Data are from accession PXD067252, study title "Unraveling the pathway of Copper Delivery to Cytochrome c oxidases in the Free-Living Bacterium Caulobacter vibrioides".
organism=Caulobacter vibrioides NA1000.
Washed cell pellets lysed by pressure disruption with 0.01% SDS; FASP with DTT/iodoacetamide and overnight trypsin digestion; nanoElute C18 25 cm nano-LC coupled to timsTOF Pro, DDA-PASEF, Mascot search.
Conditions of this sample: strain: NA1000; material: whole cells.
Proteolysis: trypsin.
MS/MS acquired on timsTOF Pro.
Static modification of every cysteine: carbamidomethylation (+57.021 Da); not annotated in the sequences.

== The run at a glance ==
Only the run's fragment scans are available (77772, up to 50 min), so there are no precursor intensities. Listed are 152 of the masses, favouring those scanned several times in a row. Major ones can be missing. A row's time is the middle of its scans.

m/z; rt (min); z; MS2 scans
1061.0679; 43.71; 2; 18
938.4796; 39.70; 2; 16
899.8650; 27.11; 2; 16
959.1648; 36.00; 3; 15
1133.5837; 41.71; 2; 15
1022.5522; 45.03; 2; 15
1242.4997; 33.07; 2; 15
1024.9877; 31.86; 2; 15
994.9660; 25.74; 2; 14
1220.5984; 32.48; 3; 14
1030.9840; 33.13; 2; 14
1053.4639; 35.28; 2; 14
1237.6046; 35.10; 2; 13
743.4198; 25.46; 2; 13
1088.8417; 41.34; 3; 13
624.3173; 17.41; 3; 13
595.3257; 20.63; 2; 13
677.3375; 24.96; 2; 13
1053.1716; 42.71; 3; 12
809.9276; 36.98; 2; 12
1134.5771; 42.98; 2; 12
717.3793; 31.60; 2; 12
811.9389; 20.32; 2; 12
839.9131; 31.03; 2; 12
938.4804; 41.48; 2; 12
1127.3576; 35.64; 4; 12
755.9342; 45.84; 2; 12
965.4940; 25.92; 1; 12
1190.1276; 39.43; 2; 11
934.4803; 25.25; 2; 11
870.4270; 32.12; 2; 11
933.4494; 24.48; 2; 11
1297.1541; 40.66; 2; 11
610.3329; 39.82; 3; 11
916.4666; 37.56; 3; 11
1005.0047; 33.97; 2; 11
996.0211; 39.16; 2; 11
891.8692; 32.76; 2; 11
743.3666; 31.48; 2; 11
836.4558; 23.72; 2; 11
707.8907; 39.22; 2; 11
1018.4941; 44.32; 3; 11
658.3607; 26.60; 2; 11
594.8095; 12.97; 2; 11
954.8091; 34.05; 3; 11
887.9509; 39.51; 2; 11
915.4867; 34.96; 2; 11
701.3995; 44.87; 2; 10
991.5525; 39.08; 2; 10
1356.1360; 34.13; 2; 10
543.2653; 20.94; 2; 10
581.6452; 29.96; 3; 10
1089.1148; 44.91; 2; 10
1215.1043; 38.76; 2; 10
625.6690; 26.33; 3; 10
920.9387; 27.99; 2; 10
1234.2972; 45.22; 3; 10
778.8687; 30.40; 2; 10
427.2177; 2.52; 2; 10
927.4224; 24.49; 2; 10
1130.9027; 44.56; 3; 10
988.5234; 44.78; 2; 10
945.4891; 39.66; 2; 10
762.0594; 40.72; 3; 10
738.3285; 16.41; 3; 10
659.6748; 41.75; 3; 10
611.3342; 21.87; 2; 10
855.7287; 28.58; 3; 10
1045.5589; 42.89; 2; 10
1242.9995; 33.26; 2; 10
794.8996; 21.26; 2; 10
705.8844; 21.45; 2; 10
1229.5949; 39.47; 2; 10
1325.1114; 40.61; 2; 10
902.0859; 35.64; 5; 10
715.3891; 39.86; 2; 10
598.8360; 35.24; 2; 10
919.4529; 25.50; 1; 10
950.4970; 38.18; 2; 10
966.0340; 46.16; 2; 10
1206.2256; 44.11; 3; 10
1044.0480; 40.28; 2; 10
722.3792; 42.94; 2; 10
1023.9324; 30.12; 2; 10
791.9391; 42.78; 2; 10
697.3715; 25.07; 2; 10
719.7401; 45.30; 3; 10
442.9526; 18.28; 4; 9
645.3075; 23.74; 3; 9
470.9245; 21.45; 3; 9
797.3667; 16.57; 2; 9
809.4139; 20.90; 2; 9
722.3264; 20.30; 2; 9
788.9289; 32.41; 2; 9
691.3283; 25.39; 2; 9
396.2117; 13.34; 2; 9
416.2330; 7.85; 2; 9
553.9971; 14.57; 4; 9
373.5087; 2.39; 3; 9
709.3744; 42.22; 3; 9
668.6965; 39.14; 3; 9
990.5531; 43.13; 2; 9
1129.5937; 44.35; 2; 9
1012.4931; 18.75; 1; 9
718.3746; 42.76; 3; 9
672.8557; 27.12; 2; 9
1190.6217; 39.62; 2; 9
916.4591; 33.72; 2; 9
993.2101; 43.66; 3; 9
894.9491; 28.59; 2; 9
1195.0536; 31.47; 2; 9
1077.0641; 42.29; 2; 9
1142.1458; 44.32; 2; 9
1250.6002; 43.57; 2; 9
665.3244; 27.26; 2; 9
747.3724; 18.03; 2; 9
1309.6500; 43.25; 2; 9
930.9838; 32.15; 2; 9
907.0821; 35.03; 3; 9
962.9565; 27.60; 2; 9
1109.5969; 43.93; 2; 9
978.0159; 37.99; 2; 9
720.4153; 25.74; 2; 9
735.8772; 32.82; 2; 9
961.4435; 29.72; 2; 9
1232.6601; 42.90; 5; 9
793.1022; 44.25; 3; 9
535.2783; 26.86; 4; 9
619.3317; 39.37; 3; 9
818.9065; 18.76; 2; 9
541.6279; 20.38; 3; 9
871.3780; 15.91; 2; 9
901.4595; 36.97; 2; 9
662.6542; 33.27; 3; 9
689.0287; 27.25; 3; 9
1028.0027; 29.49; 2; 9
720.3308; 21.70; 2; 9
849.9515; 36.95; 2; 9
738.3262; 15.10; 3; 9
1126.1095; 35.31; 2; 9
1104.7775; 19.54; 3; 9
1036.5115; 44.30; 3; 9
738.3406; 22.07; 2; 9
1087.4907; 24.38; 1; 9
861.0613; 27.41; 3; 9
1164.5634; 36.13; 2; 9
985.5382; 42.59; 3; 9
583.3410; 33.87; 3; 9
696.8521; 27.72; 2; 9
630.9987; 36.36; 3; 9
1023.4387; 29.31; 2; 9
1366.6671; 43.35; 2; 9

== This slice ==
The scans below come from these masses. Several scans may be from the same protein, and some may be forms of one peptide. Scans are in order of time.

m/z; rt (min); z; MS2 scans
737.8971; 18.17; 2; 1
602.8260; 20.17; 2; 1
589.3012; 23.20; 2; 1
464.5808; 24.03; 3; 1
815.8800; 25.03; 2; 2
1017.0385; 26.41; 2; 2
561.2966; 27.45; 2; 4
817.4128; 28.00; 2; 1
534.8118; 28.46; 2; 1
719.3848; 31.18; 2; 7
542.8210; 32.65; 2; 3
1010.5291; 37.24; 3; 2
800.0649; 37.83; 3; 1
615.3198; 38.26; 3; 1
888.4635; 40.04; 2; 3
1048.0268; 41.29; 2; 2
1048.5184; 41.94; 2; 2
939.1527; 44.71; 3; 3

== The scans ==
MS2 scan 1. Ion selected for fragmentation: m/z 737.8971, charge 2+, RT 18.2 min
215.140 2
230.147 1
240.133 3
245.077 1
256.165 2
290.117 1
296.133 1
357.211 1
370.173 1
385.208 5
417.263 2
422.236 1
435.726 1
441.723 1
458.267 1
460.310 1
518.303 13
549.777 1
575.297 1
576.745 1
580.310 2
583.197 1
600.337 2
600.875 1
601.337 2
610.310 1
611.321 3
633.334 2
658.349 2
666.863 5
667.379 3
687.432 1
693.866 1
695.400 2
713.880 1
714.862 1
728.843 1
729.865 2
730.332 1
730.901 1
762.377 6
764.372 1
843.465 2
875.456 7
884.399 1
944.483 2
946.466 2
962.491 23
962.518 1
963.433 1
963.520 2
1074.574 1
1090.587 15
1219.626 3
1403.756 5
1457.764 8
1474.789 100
Rank 1: AALEKSLEDTKNR
Certainty: very high
From: Keratin, type I cytoskeletal 9 (KRT9, P35527, Homo sapiens) (or a close relative), a common contaminant
Explained peaks:
  1474.789 parent
  962.491 y8
  1090.587 y9
  518.303 y4
  875.456 y7
  762.377 y6
  666.863 y11^2
  385.208 b4
  1403.756 y12
  1219.626 y10
  417.263 y3
  658.349 y11-NH3^2
  695.400 b7-H2O
  633.334 y5
  256.165 b3
  600.337 b6
  944.483 y8-H2O
  693.866 y12-NH3^2
  357.211 b7^2
  610.310 y10^2

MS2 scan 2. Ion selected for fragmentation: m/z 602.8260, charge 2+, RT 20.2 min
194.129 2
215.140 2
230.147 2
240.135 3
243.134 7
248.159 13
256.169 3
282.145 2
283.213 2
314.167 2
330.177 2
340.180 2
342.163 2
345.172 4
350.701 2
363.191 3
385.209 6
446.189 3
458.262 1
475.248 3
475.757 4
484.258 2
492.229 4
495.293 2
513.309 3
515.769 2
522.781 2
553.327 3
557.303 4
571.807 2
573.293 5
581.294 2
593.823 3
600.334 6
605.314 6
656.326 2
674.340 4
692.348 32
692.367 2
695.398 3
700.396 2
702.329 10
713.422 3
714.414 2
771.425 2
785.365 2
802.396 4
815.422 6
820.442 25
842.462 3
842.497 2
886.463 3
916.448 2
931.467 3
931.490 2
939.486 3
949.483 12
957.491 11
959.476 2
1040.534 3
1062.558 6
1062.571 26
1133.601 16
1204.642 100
Relative to scan 1, this peptide measures about 270.14 Da lighter. Shared peaks include scan 1's b3, b4 and b6. Shifted by that mass: that scan's y4 to 248.159 (y2 here), y5 to 363.191 (y3 here), y6 to 492.229 (y4 here), y7 to 605.314 (y5 here), y8 to 692.348 (y6 here).
Rank 1: AALEKSLEDTK
Certainty: very high
From: Keratin, type I cytoskeletal 9 (KRT9, P35527, Homo sapiens) (or a close relative), a common contaminant
Explained peaks:
  1204.642 parent
  692.348 y6
  1062.571 y9
  820.442 y7
  1133.601 y10
  248.159 y2
  949.483 y8
  957.491 b9
  243.134 internal LE
  600.334 b6
  605.314 y5
  385.209 b4
  674.340 y6-H2O
  492.229 y4
  345.172 y3-H2O
  695.398 b7-H2O
  931.467 y8-H2O
  513.309 b5
  593.823 parent-H2O^2
  363.191 y3
  939.486 b9-H2O
  475.248 y8^2
  713.422 b7
  842.462 b8
  256.169 b3
  1040.534 b10-H2O
  495.293 b5-H2O
  230.147 y2-H2O
  215.140 internal LE-CO
  522.781 y9-H2O^2
  458.262 internal LEKS

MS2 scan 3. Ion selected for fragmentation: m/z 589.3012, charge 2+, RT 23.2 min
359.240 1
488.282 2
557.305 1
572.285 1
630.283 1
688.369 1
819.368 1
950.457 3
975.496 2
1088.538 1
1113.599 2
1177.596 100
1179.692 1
Rank 1: ARDFAEEAIR
Certainty: low
Next best: ARDFAEEALR - low
Leucine and isoleucine cannot be told apart here.
From: 2-polyprenylphenol 6-hydroxylase accessory protein UbiB (ubiB, A0A0H3CCL8)
Explained peaks (top candidate):
  1177.596 parent
  950.457 y8
  488.282 y4
  819.368 b7
  1088.538 y9-H2O
  688.369 y6
  359.240 y3

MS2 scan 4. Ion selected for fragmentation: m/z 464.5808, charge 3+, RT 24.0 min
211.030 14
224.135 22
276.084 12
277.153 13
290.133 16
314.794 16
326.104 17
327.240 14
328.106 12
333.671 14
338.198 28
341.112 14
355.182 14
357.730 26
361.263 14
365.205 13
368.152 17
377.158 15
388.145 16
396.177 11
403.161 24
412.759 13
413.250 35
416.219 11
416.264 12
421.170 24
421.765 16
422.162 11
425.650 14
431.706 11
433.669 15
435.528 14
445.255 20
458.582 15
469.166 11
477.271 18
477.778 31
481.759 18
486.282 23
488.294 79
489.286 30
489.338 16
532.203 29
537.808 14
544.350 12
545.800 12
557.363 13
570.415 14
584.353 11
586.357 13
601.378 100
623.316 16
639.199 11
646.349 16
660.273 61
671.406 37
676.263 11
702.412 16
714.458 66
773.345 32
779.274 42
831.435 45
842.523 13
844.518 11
Rank 1: QEYEQLIAKNR
Certainty: very high
From: Keratin, type I cytoskeletal 9 (KRT9, P35527, Homo sapiens) (or a close relative), a common contaminant
Explained peaks:
  601.378 y5
  488.294 y4
  714.458 y6
  660.273 b5-H2O
  413.250 y7-NH3^2
  773.345 b6-H2O
  477.778 y8-NH3^2
  532.203 b4-H2O
  357.730 y6^2
  421.170 b3
  403.161 b3-H2O
  486.282 y8^2
  477.271 y8-H2O^2
  421.765 y7^2
  458.582 parent-H2O^3
  842.523 y7
  584.353 y5-NH3

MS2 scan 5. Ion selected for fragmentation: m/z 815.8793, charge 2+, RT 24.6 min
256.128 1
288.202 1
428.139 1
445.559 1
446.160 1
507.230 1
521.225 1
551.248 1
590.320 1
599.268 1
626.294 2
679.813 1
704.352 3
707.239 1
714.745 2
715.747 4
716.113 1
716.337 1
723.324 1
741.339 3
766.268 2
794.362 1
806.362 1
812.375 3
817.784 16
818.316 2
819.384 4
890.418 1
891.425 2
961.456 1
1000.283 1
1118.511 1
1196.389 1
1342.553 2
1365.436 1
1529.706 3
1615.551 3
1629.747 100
Rank 1: TPGLDDAAAN[Deamidated]GGSVDAAK
Certainty: very high
From: Helix-turn-helix DNA-binding protein RodZ (rodZ, A0A0H3C4V7)
Explained peaks:
  819.384 y9
  1529.706 y17
  704.352 y8
  812.375 b9
  741.339 b8
  961.456 y11
  723.324 b8-H2O
  256.128 b3
  794.362 b9-H2O
  679.813 y15-NH3^2
  599.268 b6
  890.418 y10

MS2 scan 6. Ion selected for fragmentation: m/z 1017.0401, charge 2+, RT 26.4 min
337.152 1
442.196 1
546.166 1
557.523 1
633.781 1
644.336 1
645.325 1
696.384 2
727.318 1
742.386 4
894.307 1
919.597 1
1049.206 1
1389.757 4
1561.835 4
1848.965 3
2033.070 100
Rank 1: AISKDEPPPQIAPESAQVR
Certainty: low
From: Helix-turn-helix DNA-binding protein RodZ (rodZ, A0A0H3C4V7), if the peptide is right
Explained peaks:
  2033.070 parent
  1389.757 y13
  1848.965 y17
  644.336 b6

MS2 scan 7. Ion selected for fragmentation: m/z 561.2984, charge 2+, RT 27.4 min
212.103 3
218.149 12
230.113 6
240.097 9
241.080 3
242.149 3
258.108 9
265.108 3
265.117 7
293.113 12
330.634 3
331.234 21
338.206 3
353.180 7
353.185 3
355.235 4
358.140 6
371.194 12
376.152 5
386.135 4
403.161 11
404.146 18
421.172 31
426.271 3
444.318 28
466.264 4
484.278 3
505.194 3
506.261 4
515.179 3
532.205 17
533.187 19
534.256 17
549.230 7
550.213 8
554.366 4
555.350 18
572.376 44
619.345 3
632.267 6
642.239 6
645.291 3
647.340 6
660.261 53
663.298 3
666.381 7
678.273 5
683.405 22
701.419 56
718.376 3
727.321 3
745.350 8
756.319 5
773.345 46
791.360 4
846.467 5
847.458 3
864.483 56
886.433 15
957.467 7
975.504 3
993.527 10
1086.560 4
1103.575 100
Against scan 4, this peptide measures about 270.14 Da lighter. Shared peaks include scan 4's b3. Moved by the same mass: that scan's y4 to 218.149 (y2 here), y5 to 331.234 (y3 here), y6 to 444.318 (y4 here), y7 to 572.376 (y5 here).
Rank 1: QEYEQLIAK
Certainty: very high
From: Keratin, type I cytoskeletal 9 (KRT9, P35527, Homo sapiens) (or a close relative), a common contaminant
Explained peaks:
  864.483 y7
  701.419 y6
  660.261 b5-H2O
  773.345 b6-H2O
  572.376 y5
  421.172 b3
  444.318 y4
  683.405 y6-H2O
  331.234 y3
  533.187 b4-NH3
  555.350 y5-NH3
  404.146 b3-NH3
  532.205 b4-H2O
  534.256 internal YEQL
  886.433 b7-H2O
  218.149 y2
  371.194 internal EQL
  293.113 internal EY
  403.161 b3-H2O
  993.527 y8
  240.097 b2-H2O
  258.108 b2
  550.213 b4
  265.117 internal EY-CO
  957.467 b8-H2O
  353.180 internal EQL-H2O
  230.113 a2
  678.273 b5
  846.467 y7-H2O
  355.235 internal QLI
  791.360 b6
  241.080 b2-NH3
  484.278 internal EQLI
  847.458 y7-NH3
  242.149 internal QL
  426.271 internal QLIA

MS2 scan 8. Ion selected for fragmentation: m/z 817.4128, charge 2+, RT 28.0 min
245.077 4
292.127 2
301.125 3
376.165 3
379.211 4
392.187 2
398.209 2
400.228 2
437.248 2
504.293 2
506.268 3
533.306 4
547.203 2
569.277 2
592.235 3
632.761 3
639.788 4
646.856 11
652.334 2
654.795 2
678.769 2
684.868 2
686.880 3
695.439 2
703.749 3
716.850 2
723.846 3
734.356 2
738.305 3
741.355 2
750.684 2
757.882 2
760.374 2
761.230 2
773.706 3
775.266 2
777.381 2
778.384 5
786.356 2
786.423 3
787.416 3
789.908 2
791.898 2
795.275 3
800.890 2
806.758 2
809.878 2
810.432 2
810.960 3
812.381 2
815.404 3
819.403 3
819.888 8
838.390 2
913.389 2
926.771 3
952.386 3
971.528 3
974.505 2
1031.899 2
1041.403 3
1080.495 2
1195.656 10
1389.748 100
Rank 1: DEPPPQIAPESAQVR
Certainty: high
From: Helix-turn-helix DNA-binding protein RodZ (rodZ, A0A0H3C4V7)
Explained peaks:
  1389.748 y13
  646.856 y12^2
  1195.656 y11
  245.077 b2
  686.880 y13-NH3^2
  786.423 y7
  777.381 b7

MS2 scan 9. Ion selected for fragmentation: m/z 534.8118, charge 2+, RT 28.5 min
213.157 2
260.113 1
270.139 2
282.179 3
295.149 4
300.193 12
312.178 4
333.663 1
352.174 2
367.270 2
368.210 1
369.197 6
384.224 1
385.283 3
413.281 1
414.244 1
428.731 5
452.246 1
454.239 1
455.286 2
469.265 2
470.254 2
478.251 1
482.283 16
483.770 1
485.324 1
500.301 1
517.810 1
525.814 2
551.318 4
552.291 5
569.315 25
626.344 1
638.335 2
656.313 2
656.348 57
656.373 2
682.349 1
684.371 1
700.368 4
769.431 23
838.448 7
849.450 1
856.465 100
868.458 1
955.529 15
Rank 1: LVSLSSIGHR
Certainty: very high
From: Probable oxidoreductase (CCNA_00403, A0A0H3C6R5)
Explained peaks:
  856.465 y8
  656.348 y6
  569.315 y5
  769.431 y7
  482.283 y4
  955.529 y9
  300.193 b3
  838.448 y8-H2O
  369.197 y3
  552.291 y5-NH3
  428.731 y8^2
  312.178 y2
  295.149 y2-NH3
  385.283 a4
  282.179 b3-H2O
  352.174 y3-NH3
  213.157 b2
  525.814 parent-H2O^2
  638.335 y6-H2O
  469.265 y9-H2O^2
  413.281 b4
  500.301 b5

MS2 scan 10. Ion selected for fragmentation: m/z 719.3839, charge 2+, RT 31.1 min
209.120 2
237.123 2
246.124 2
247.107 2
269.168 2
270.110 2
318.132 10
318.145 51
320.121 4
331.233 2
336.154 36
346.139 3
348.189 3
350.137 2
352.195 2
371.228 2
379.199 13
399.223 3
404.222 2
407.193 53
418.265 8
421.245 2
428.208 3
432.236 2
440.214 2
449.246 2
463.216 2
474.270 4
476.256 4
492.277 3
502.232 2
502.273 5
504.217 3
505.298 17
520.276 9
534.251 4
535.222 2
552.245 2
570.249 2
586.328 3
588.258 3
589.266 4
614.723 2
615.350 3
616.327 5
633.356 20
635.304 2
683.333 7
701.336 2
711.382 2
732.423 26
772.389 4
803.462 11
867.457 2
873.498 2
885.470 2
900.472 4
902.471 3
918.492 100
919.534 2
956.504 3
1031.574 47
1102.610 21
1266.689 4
Rank 1: unknown
Seems to contain ions of: ATYAINAVQSSLAK, 2+, precursor 718.90. Ions: y3 331.233, b3 336.154, b4 407.193, y4 418.265, y5 505.298, b5 520.276, y6 633.356, y7 732.423, y8 803.462

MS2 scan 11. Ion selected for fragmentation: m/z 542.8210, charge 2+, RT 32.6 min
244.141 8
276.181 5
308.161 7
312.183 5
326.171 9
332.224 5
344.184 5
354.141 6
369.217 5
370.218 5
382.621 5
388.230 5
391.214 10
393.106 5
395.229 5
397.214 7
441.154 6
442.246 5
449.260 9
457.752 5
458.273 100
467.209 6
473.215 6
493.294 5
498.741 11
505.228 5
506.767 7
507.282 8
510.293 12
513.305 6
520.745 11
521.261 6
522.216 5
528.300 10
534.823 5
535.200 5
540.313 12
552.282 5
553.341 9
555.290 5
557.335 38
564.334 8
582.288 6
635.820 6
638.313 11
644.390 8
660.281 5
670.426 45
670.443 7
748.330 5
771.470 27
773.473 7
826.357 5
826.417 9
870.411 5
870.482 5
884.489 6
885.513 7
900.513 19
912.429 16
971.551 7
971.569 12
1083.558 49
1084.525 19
Rank 1: LAETLVPVSR
Certainty: very high
From: 2-polyprenylphenol 6-hydroxylase accessory protein UbiB (ubiB, A0A0H3CCL8)
Explained peaks:
  458.273 y4
  670.426 y6
  557.335 y5
  771.470 y7
  900.513 y8
  510.293 b5-H2O
  540.313 y5-NH3
  528.300 b5
  244.141 y2-H2O
  397.214 b4-H2O
  971.551 y9
  442.246 y8-NH3^2

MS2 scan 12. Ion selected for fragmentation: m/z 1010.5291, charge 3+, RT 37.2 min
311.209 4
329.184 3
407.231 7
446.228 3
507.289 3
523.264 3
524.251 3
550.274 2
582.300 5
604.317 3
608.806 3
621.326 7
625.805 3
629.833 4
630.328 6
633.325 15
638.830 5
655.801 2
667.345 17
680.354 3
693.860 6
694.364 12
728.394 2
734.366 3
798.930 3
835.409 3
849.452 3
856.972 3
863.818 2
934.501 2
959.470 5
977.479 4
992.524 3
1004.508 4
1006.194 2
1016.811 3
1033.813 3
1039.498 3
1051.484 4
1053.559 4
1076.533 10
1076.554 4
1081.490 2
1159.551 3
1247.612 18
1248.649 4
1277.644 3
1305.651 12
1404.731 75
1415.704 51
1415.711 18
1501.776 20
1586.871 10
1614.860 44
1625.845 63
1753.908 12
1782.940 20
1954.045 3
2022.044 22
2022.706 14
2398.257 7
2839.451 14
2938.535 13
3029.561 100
Rank 1: VAHGGTVGPGGSVSLGAPLPAPVESTTPEPYK
Certainty: high
From: Helix-turn-helix DNA-binding protein RodZ (rodZ, A0A0H3C4V7)
Explained peaks:
  3029.561 parent
  1404.731 b17
  1625.845 y15
  1415.704 y13
  1614.860 b19
  1501.776 b18
  1782.940 b21
  1247.612 y11
  667.345 b16^2
  633.325 y5
  1753.908 y17
  1586.871 a19
  407.231 y3
  693.860 b17-H2O^2
  959.470 b12-H2O
  582.300 b14^2
  638.830 b15^2
  629.833 b15-H2O^2
  1051.484 y9
  1004.508 parent-H2O^3
  977.479 b12
  1076.554 b13
  1954.045 y19
  798.930 b19-H2O^2
  604.317 b7-H2O
  835.409 y7
  329.184 internal SLGA
  523.264 b6
  734.366 y6

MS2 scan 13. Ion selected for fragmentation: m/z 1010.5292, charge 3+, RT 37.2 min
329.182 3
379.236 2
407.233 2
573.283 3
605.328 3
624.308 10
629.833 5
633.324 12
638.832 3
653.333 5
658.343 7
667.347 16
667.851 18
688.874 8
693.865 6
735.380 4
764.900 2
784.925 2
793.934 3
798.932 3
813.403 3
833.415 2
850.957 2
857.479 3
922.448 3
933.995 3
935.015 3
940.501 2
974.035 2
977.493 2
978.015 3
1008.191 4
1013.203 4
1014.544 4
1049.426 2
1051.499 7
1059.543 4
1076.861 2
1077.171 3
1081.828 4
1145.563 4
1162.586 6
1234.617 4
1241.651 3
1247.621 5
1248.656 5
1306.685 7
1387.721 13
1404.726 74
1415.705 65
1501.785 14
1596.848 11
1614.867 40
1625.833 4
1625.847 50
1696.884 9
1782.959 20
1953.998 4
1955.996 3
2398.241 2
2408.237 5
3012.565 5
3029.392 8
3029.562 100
Same precursor as scan 12 and at about the same time. Recurring here: that scan's b19, b21, y3, y5, y9, y11, y13 and y15.
Rank 1: VAHGGTVGPGGSVSLGAPLPAPVESTTPEPYK
Certainty: very high
From: Helix-turn-helix DNA-binding protein RodZ (rodZ, A0A0H3C4V7)
Explained peaks:
  3029.562 parent
  1404.726 b17
  1415.705 y13
  1625.847 y15
  1614.867 b19
  1782.959 b21
  667.851 b16^2 M+1
  667.347 b16^2
  1501.785 b18
  633.324 y5
  1596.848 b19-H2O
  624.308 y11^2
  1696.884 y16
  1051.499 y9
  658.343 b16-H2O^2
  693.865 b17-H2O^2
  2408.237 y25
  629.833 b15-H2O^2
  1247.621 y11
  1953.998 y19
  1145.563 b14-H2O
  798.932 b19-H2O^2
  573.283 b14-H2O^2
  933.995 y18^2
  922.448 y8
  329.182 internal SLGA
  638.832 b15^2
  977.493 b12
  940.501 b22^2
  407.233 y3
  833.415 b10
  764.900 y14^2
  379.236 internal APLP

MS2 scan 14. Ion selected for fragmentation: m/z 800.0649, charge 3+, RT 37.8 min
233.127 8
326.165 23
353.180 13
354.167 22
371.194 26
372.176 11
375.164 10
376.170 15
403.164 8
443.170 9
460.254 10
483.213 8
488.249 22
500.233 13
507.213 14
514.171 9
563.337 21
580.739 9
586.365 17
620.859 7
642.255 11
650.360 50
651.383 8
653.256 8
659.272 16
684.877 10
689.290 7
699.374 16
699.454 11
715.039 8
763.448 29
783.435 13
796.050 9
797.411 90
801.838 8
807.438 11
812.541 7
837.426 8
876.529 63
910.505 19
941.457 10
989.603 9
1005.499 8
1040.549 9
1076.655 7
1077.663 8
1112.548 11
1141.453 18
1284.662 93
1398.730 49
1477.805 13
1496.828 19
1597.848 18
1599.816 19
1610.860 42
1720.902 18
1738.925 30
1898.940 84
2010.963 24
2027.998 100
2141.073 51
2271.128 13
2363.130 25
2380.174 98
Rank 1: QEIECQNQEYSLLLSIKM[Oxidation]R
Certainty: very high
From: Keratin, type I cytoskeletal 9 (KRT9, P35527, Homo sapiens) (or a close relative), a common contaminant
Explained peaks:
  2027.998 y16
  797.411 y13-NH3^2
  1898.940 y15
  876.529 y7
  2141.073 y17
  650.360 y5
  1610.860 y13
  1738.925 y14
  763.448 y6
  371.194 b3
  2010.963 y16-NH3
  354.167 b3-NH3
  563.337 y4
  1496.828 y12
  1141.453 b9-H2O
  1720.902 y14-H2O
  586.365 y5-CH4SO
  353.180 b3-H2O
  500.233 b4
  642.255 b5-H2O
  699.454 y6-CH4SO
  372.176 internal EIE
  1112.548 b18^2
  941.457 y15-NH3^2
  684.877 y11^2
  989.603 y8
  1005.499 y16-H2O^2
  403.164 internal IEC
  1077.663 y9 M+1
  483.213 b4-NH3
  812.541 y7-CH4SO
  1076.655 y9

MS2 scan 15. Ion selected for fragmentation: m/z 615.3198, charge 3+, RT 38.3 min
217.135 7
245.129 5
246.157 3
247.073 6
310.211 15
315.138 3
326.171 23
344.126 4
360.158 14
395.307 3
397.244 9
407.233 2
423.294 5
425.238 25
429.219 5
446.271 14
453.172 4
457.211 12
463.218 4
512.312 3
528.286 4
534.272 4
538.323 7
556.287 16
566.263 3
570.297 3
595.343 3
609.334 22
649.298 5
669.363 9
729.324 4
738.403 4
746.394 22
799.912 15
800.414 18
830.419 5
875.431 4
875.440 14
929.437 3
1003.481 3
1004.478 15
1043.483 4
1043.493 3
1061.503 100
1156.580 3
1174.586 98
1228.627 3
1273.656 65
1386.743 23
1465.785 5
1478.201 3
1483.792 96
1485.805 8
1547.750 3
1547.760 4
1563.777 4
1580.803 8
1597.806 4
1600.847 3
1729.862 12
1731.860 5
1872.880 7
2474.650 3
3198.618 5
Rank 1: unidentified
Seems to contain ions of: IMDPLVIGEEHYTVAR, 3+, precursor 614.99. Ions: b2 245.129, y2 246.157, b3 360.158, y4 446.271, b4 457.211, b5 570.297, y5 609.334, b6 669.363, y6 746.394, y7 875.440, y8 1004.478, y9 1061.503, y10 1174.586, y11 1273.656, y12 1386.743, y13 1483.792, y15 1729.862

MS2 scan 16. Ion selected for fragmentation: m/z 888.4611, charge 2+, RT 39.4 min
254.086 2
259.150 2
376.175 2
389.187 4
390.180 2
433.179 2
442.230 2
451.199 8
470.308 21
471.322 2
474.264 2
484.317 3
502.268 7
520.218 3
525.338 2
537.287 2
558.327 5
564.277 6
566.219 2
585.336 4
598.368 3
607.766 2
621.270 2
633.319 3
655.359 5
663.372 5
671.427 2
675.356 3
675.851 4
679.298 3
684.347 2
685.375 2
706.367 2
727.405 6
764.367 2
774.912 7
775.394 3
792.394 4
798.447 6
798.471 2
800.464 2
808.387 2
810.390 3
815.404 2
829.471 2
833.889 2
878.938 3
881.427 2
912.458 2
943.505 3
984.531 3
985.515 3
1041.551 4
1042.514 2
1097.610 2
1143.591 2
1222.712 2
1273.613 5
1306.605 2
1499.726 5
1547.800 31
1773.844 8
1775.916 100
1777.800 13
Rank 1: IDPTHDLWAAADPVVR
Certainty: very high
From: 2-polyprenylphenol 6-hydroxylase accessory protein UbiB (ubiB, A0A0H3CCL8)
Explained peaks:
  1775.916 parent
  1547.800 y14
  470.308 y4
  564.277 b5
  798.447 y8
  727.405 y7
  792.394 b7
  585.336 y5
  984.531 y9
  679.298 b6
  675.356 y12^2
  1306.605 b12
  1097.610 y10

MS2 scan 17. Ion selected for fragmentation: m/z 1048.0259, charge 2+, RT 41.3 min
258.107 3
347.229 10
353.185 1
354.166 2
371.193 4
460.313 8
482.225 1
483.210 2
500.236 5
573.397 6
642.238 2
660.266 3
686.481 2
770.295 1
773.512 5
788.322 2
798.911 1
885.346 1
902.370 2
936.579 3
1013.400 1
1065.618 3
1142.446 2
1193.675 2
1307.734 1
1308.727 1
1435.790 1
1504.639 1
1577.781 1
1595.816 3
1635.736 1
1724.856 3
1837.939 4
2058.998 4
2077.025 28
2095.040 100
Against scan 14, the neutral mass is about 303.14 Da lighter. Shared peaks include that scan's b3 and b4. Moved by the same mass: that scan's y5 to 347.229 (y3 here), y6 to 460.313 (y4 here), y7 to 573.397 (y5 here), y8 to 686.481 (y6 here), y9 to 773.512 (y7 here).
Rank 1: QEIECQNQEYSLLLSIK
Certainty: very high
From: Keratin, type I cytoskeletal 9 (KRT9, P35527, Homo sapiens) (or a close relative), a common contaminant
Explained peaks:
  2095.040 parent
  347.229 y3
  460.313 y4
  573.397 y5
  773.512 y7
  500.236 b4
  1837.939 y15
  371.193 b3
  936.579 y8
  1065.618 y9
  1595.816 y13
  258.107 b2
  1724.856 y14
  660.266 b5
  483.210 b4-NH3
  354.166 b3-NH3
  1142.446 b9-NH3
  686.481 y6
  788.322 b6
  902.370 b7
  1193.675 y10
  1308.727 y11 M+1
  482.225 b4-H2O
  1013.400 b8-NH3
  1504.639 b12-H2O
  885.346 b7-NH3
  353.185 b3-H2O
  1635.736 b13
  1307.734 y11
  1435.790 y12

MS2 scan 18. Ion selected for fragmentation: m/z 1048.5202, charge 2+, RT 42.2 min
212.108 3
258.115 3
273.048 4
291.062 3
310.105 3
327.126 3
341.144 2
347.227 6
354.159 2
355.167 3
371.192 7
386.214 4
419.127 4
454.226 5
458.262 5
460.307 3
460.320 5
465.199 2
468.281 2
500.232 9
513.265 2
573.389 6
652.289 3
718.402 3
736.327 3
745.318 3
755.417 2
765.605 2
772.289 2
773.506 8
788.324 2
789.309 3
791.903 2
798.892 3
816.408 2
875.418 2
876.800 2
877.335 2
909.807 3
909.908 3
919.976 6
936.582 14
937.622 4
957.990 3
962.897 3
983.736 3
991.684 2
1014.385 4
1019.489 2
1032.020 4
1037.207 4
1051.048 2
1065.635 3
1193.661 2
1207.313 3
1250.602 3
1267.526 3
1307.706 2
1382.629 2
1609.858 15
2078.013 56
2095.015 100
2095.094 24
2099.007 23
Compared with scan 17, the neutral mass is about 0.99 Da heavier. Shared peaks include that scan's y3, y4, y5, y7, y8, y9, y10 and y11. Moved by the same mass: scan 17's b6 to 789.309.
Rank 1: QEIECQ[Deamidated]NQEYSLLLSIK
Certainty: high
Next best: QEIECQNQEYSLLLSIK as its M+1 isotope - very low
A deamidated peptide is hard to tell from a heavier isotope of the unmodified one.
From: Keratin, type I cytoskeletal 9 (KRT9, P35527, Homo sapiens) (or a close relative), a common contaminant
Explained peaks (top candidate):
  936.582 y8
  500.232 b4
  773.506 y7
  371.192 b3
  347.227 y3
  573.389 y5
  919.976 y15^2
  1014.385 b8-NH3
  789.309 b6
  798.892 y13^2
  460.307 y4
  1065.635 y9
  354.159 b3-NH3
  1193.661 y10
  772.289 b6-NH3
  1307.706 y11

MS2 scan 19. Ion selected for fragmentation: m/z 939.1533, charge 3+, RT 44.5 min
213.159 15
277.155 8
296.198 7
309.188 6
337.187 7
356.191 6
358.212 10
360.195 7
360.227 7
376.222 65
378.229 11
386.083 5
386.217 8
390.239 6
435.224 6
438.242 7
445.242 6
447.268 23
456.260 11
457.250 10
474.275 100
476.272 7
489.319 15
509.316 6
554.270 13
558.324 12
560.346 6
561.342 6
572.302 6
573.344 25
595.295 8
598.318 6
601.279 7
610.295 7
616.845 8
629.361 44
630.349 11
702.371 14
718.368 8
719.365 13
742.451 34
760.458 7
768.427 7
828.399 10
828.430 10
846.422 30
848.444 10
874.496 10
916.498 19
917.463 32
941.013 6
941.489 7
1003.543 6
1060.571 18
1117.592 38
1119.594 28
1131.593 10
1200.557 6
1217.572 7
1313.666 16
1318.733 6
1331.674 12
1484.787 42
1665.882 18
Rank 1: none found
Seems to contain ions of: IVYIASLGGSTLEVPVMK, 2+, precursor 939.03. Ions: b2 213.159, b3 376.222, y4 474.275, b5 560.346, y5 573.344, b7 760.458, y9 1003.543, y10 1060.571, y11 1117.592

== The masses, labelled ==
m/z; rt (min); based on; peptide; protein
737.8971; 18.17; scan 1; AALEKSLEDTKNR; KRT9 of Homo sapiens (or a close relative), a contaminant
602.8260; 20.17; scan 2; AALEKSLEDTK; KRT9 of Homo sapiens (or a close relative), a contaminant
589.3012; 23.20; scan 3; ARDFAEEAIR (I or L uncertain); ubiB
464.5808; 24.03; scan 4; QEYEQLIAKNR; KRT9 of Homo sapiens (or a close relative), a contaminant
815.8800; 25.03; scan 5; TPGLDDAAAN[Deamidated]GGSVDAAK; rodZ
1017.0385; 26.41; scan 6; AISKDEPPPQIAPESAQVR (uncertain); rodZ, if the peptide is right
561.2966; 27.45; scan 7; QEYEQLIAK; KRT9 of Homo sapiens (or a close relative), a contaminant
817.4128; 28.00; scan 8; DEPPPQIAPESAQVR; rodZ
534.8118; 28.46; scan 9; LVSLSSIGHR; Probable oxidoreductase (A0A0H3C6R5)
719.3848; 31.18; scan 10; unassigned; -
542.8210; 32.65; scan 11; LAETLVPVSR; ubiB
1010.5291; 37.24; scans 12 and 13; VAHGGTVGPGGSVSLGAPLPAPVESTTPEPYK; rodZ
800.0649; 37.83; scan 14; QEIECQNQEYSLLLSIKM[Oxidation]R; KRT9 of Homo sapiens (or a close relative), a contaminant
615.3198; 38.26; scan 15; unassigned; -
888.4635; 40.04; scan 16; IDPTHDLWAAADPVVR; ubiB
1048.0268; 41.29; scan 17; QEIECQNQEYSLLLSIK; KRT9 of Homo sapiens (or a close relative), a contaminant
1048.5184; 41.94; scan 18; QEIECQ[Deamidated]NQEYSLLLSIK; KRT9 of Homo sapiens (or a close relative), a contaminant
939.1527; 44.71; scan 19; unassigned; -

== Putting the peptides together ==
- Scans 1, 2, 4, 7, 14, 17 and 18: 6 peptides of Keratin, type I cytoskeletal 9 (KRT9, P35527, Homo sapiens), a common contaminant. These scans cover residues 328-338, 392-404 and 428-446 of its 623 residues.
- Scans 3, 11 and 16: 3 peptides of 2-polyprenylphenol 6-hydroxylase accessory protein UbiB (ubiB, A0A0H3CCL8). These scans cover residues 176-185, 415-430 and 443-452 of its 502 residues.
- Scans 5, 8, 12 and 13: 3 peptides of Helix-turn-helix DNA-binding protein RodZ (rodZ, A0A0H3C4V7). These scans cover residues 157-221 of its 354 residues. Scan 6 may belong here too.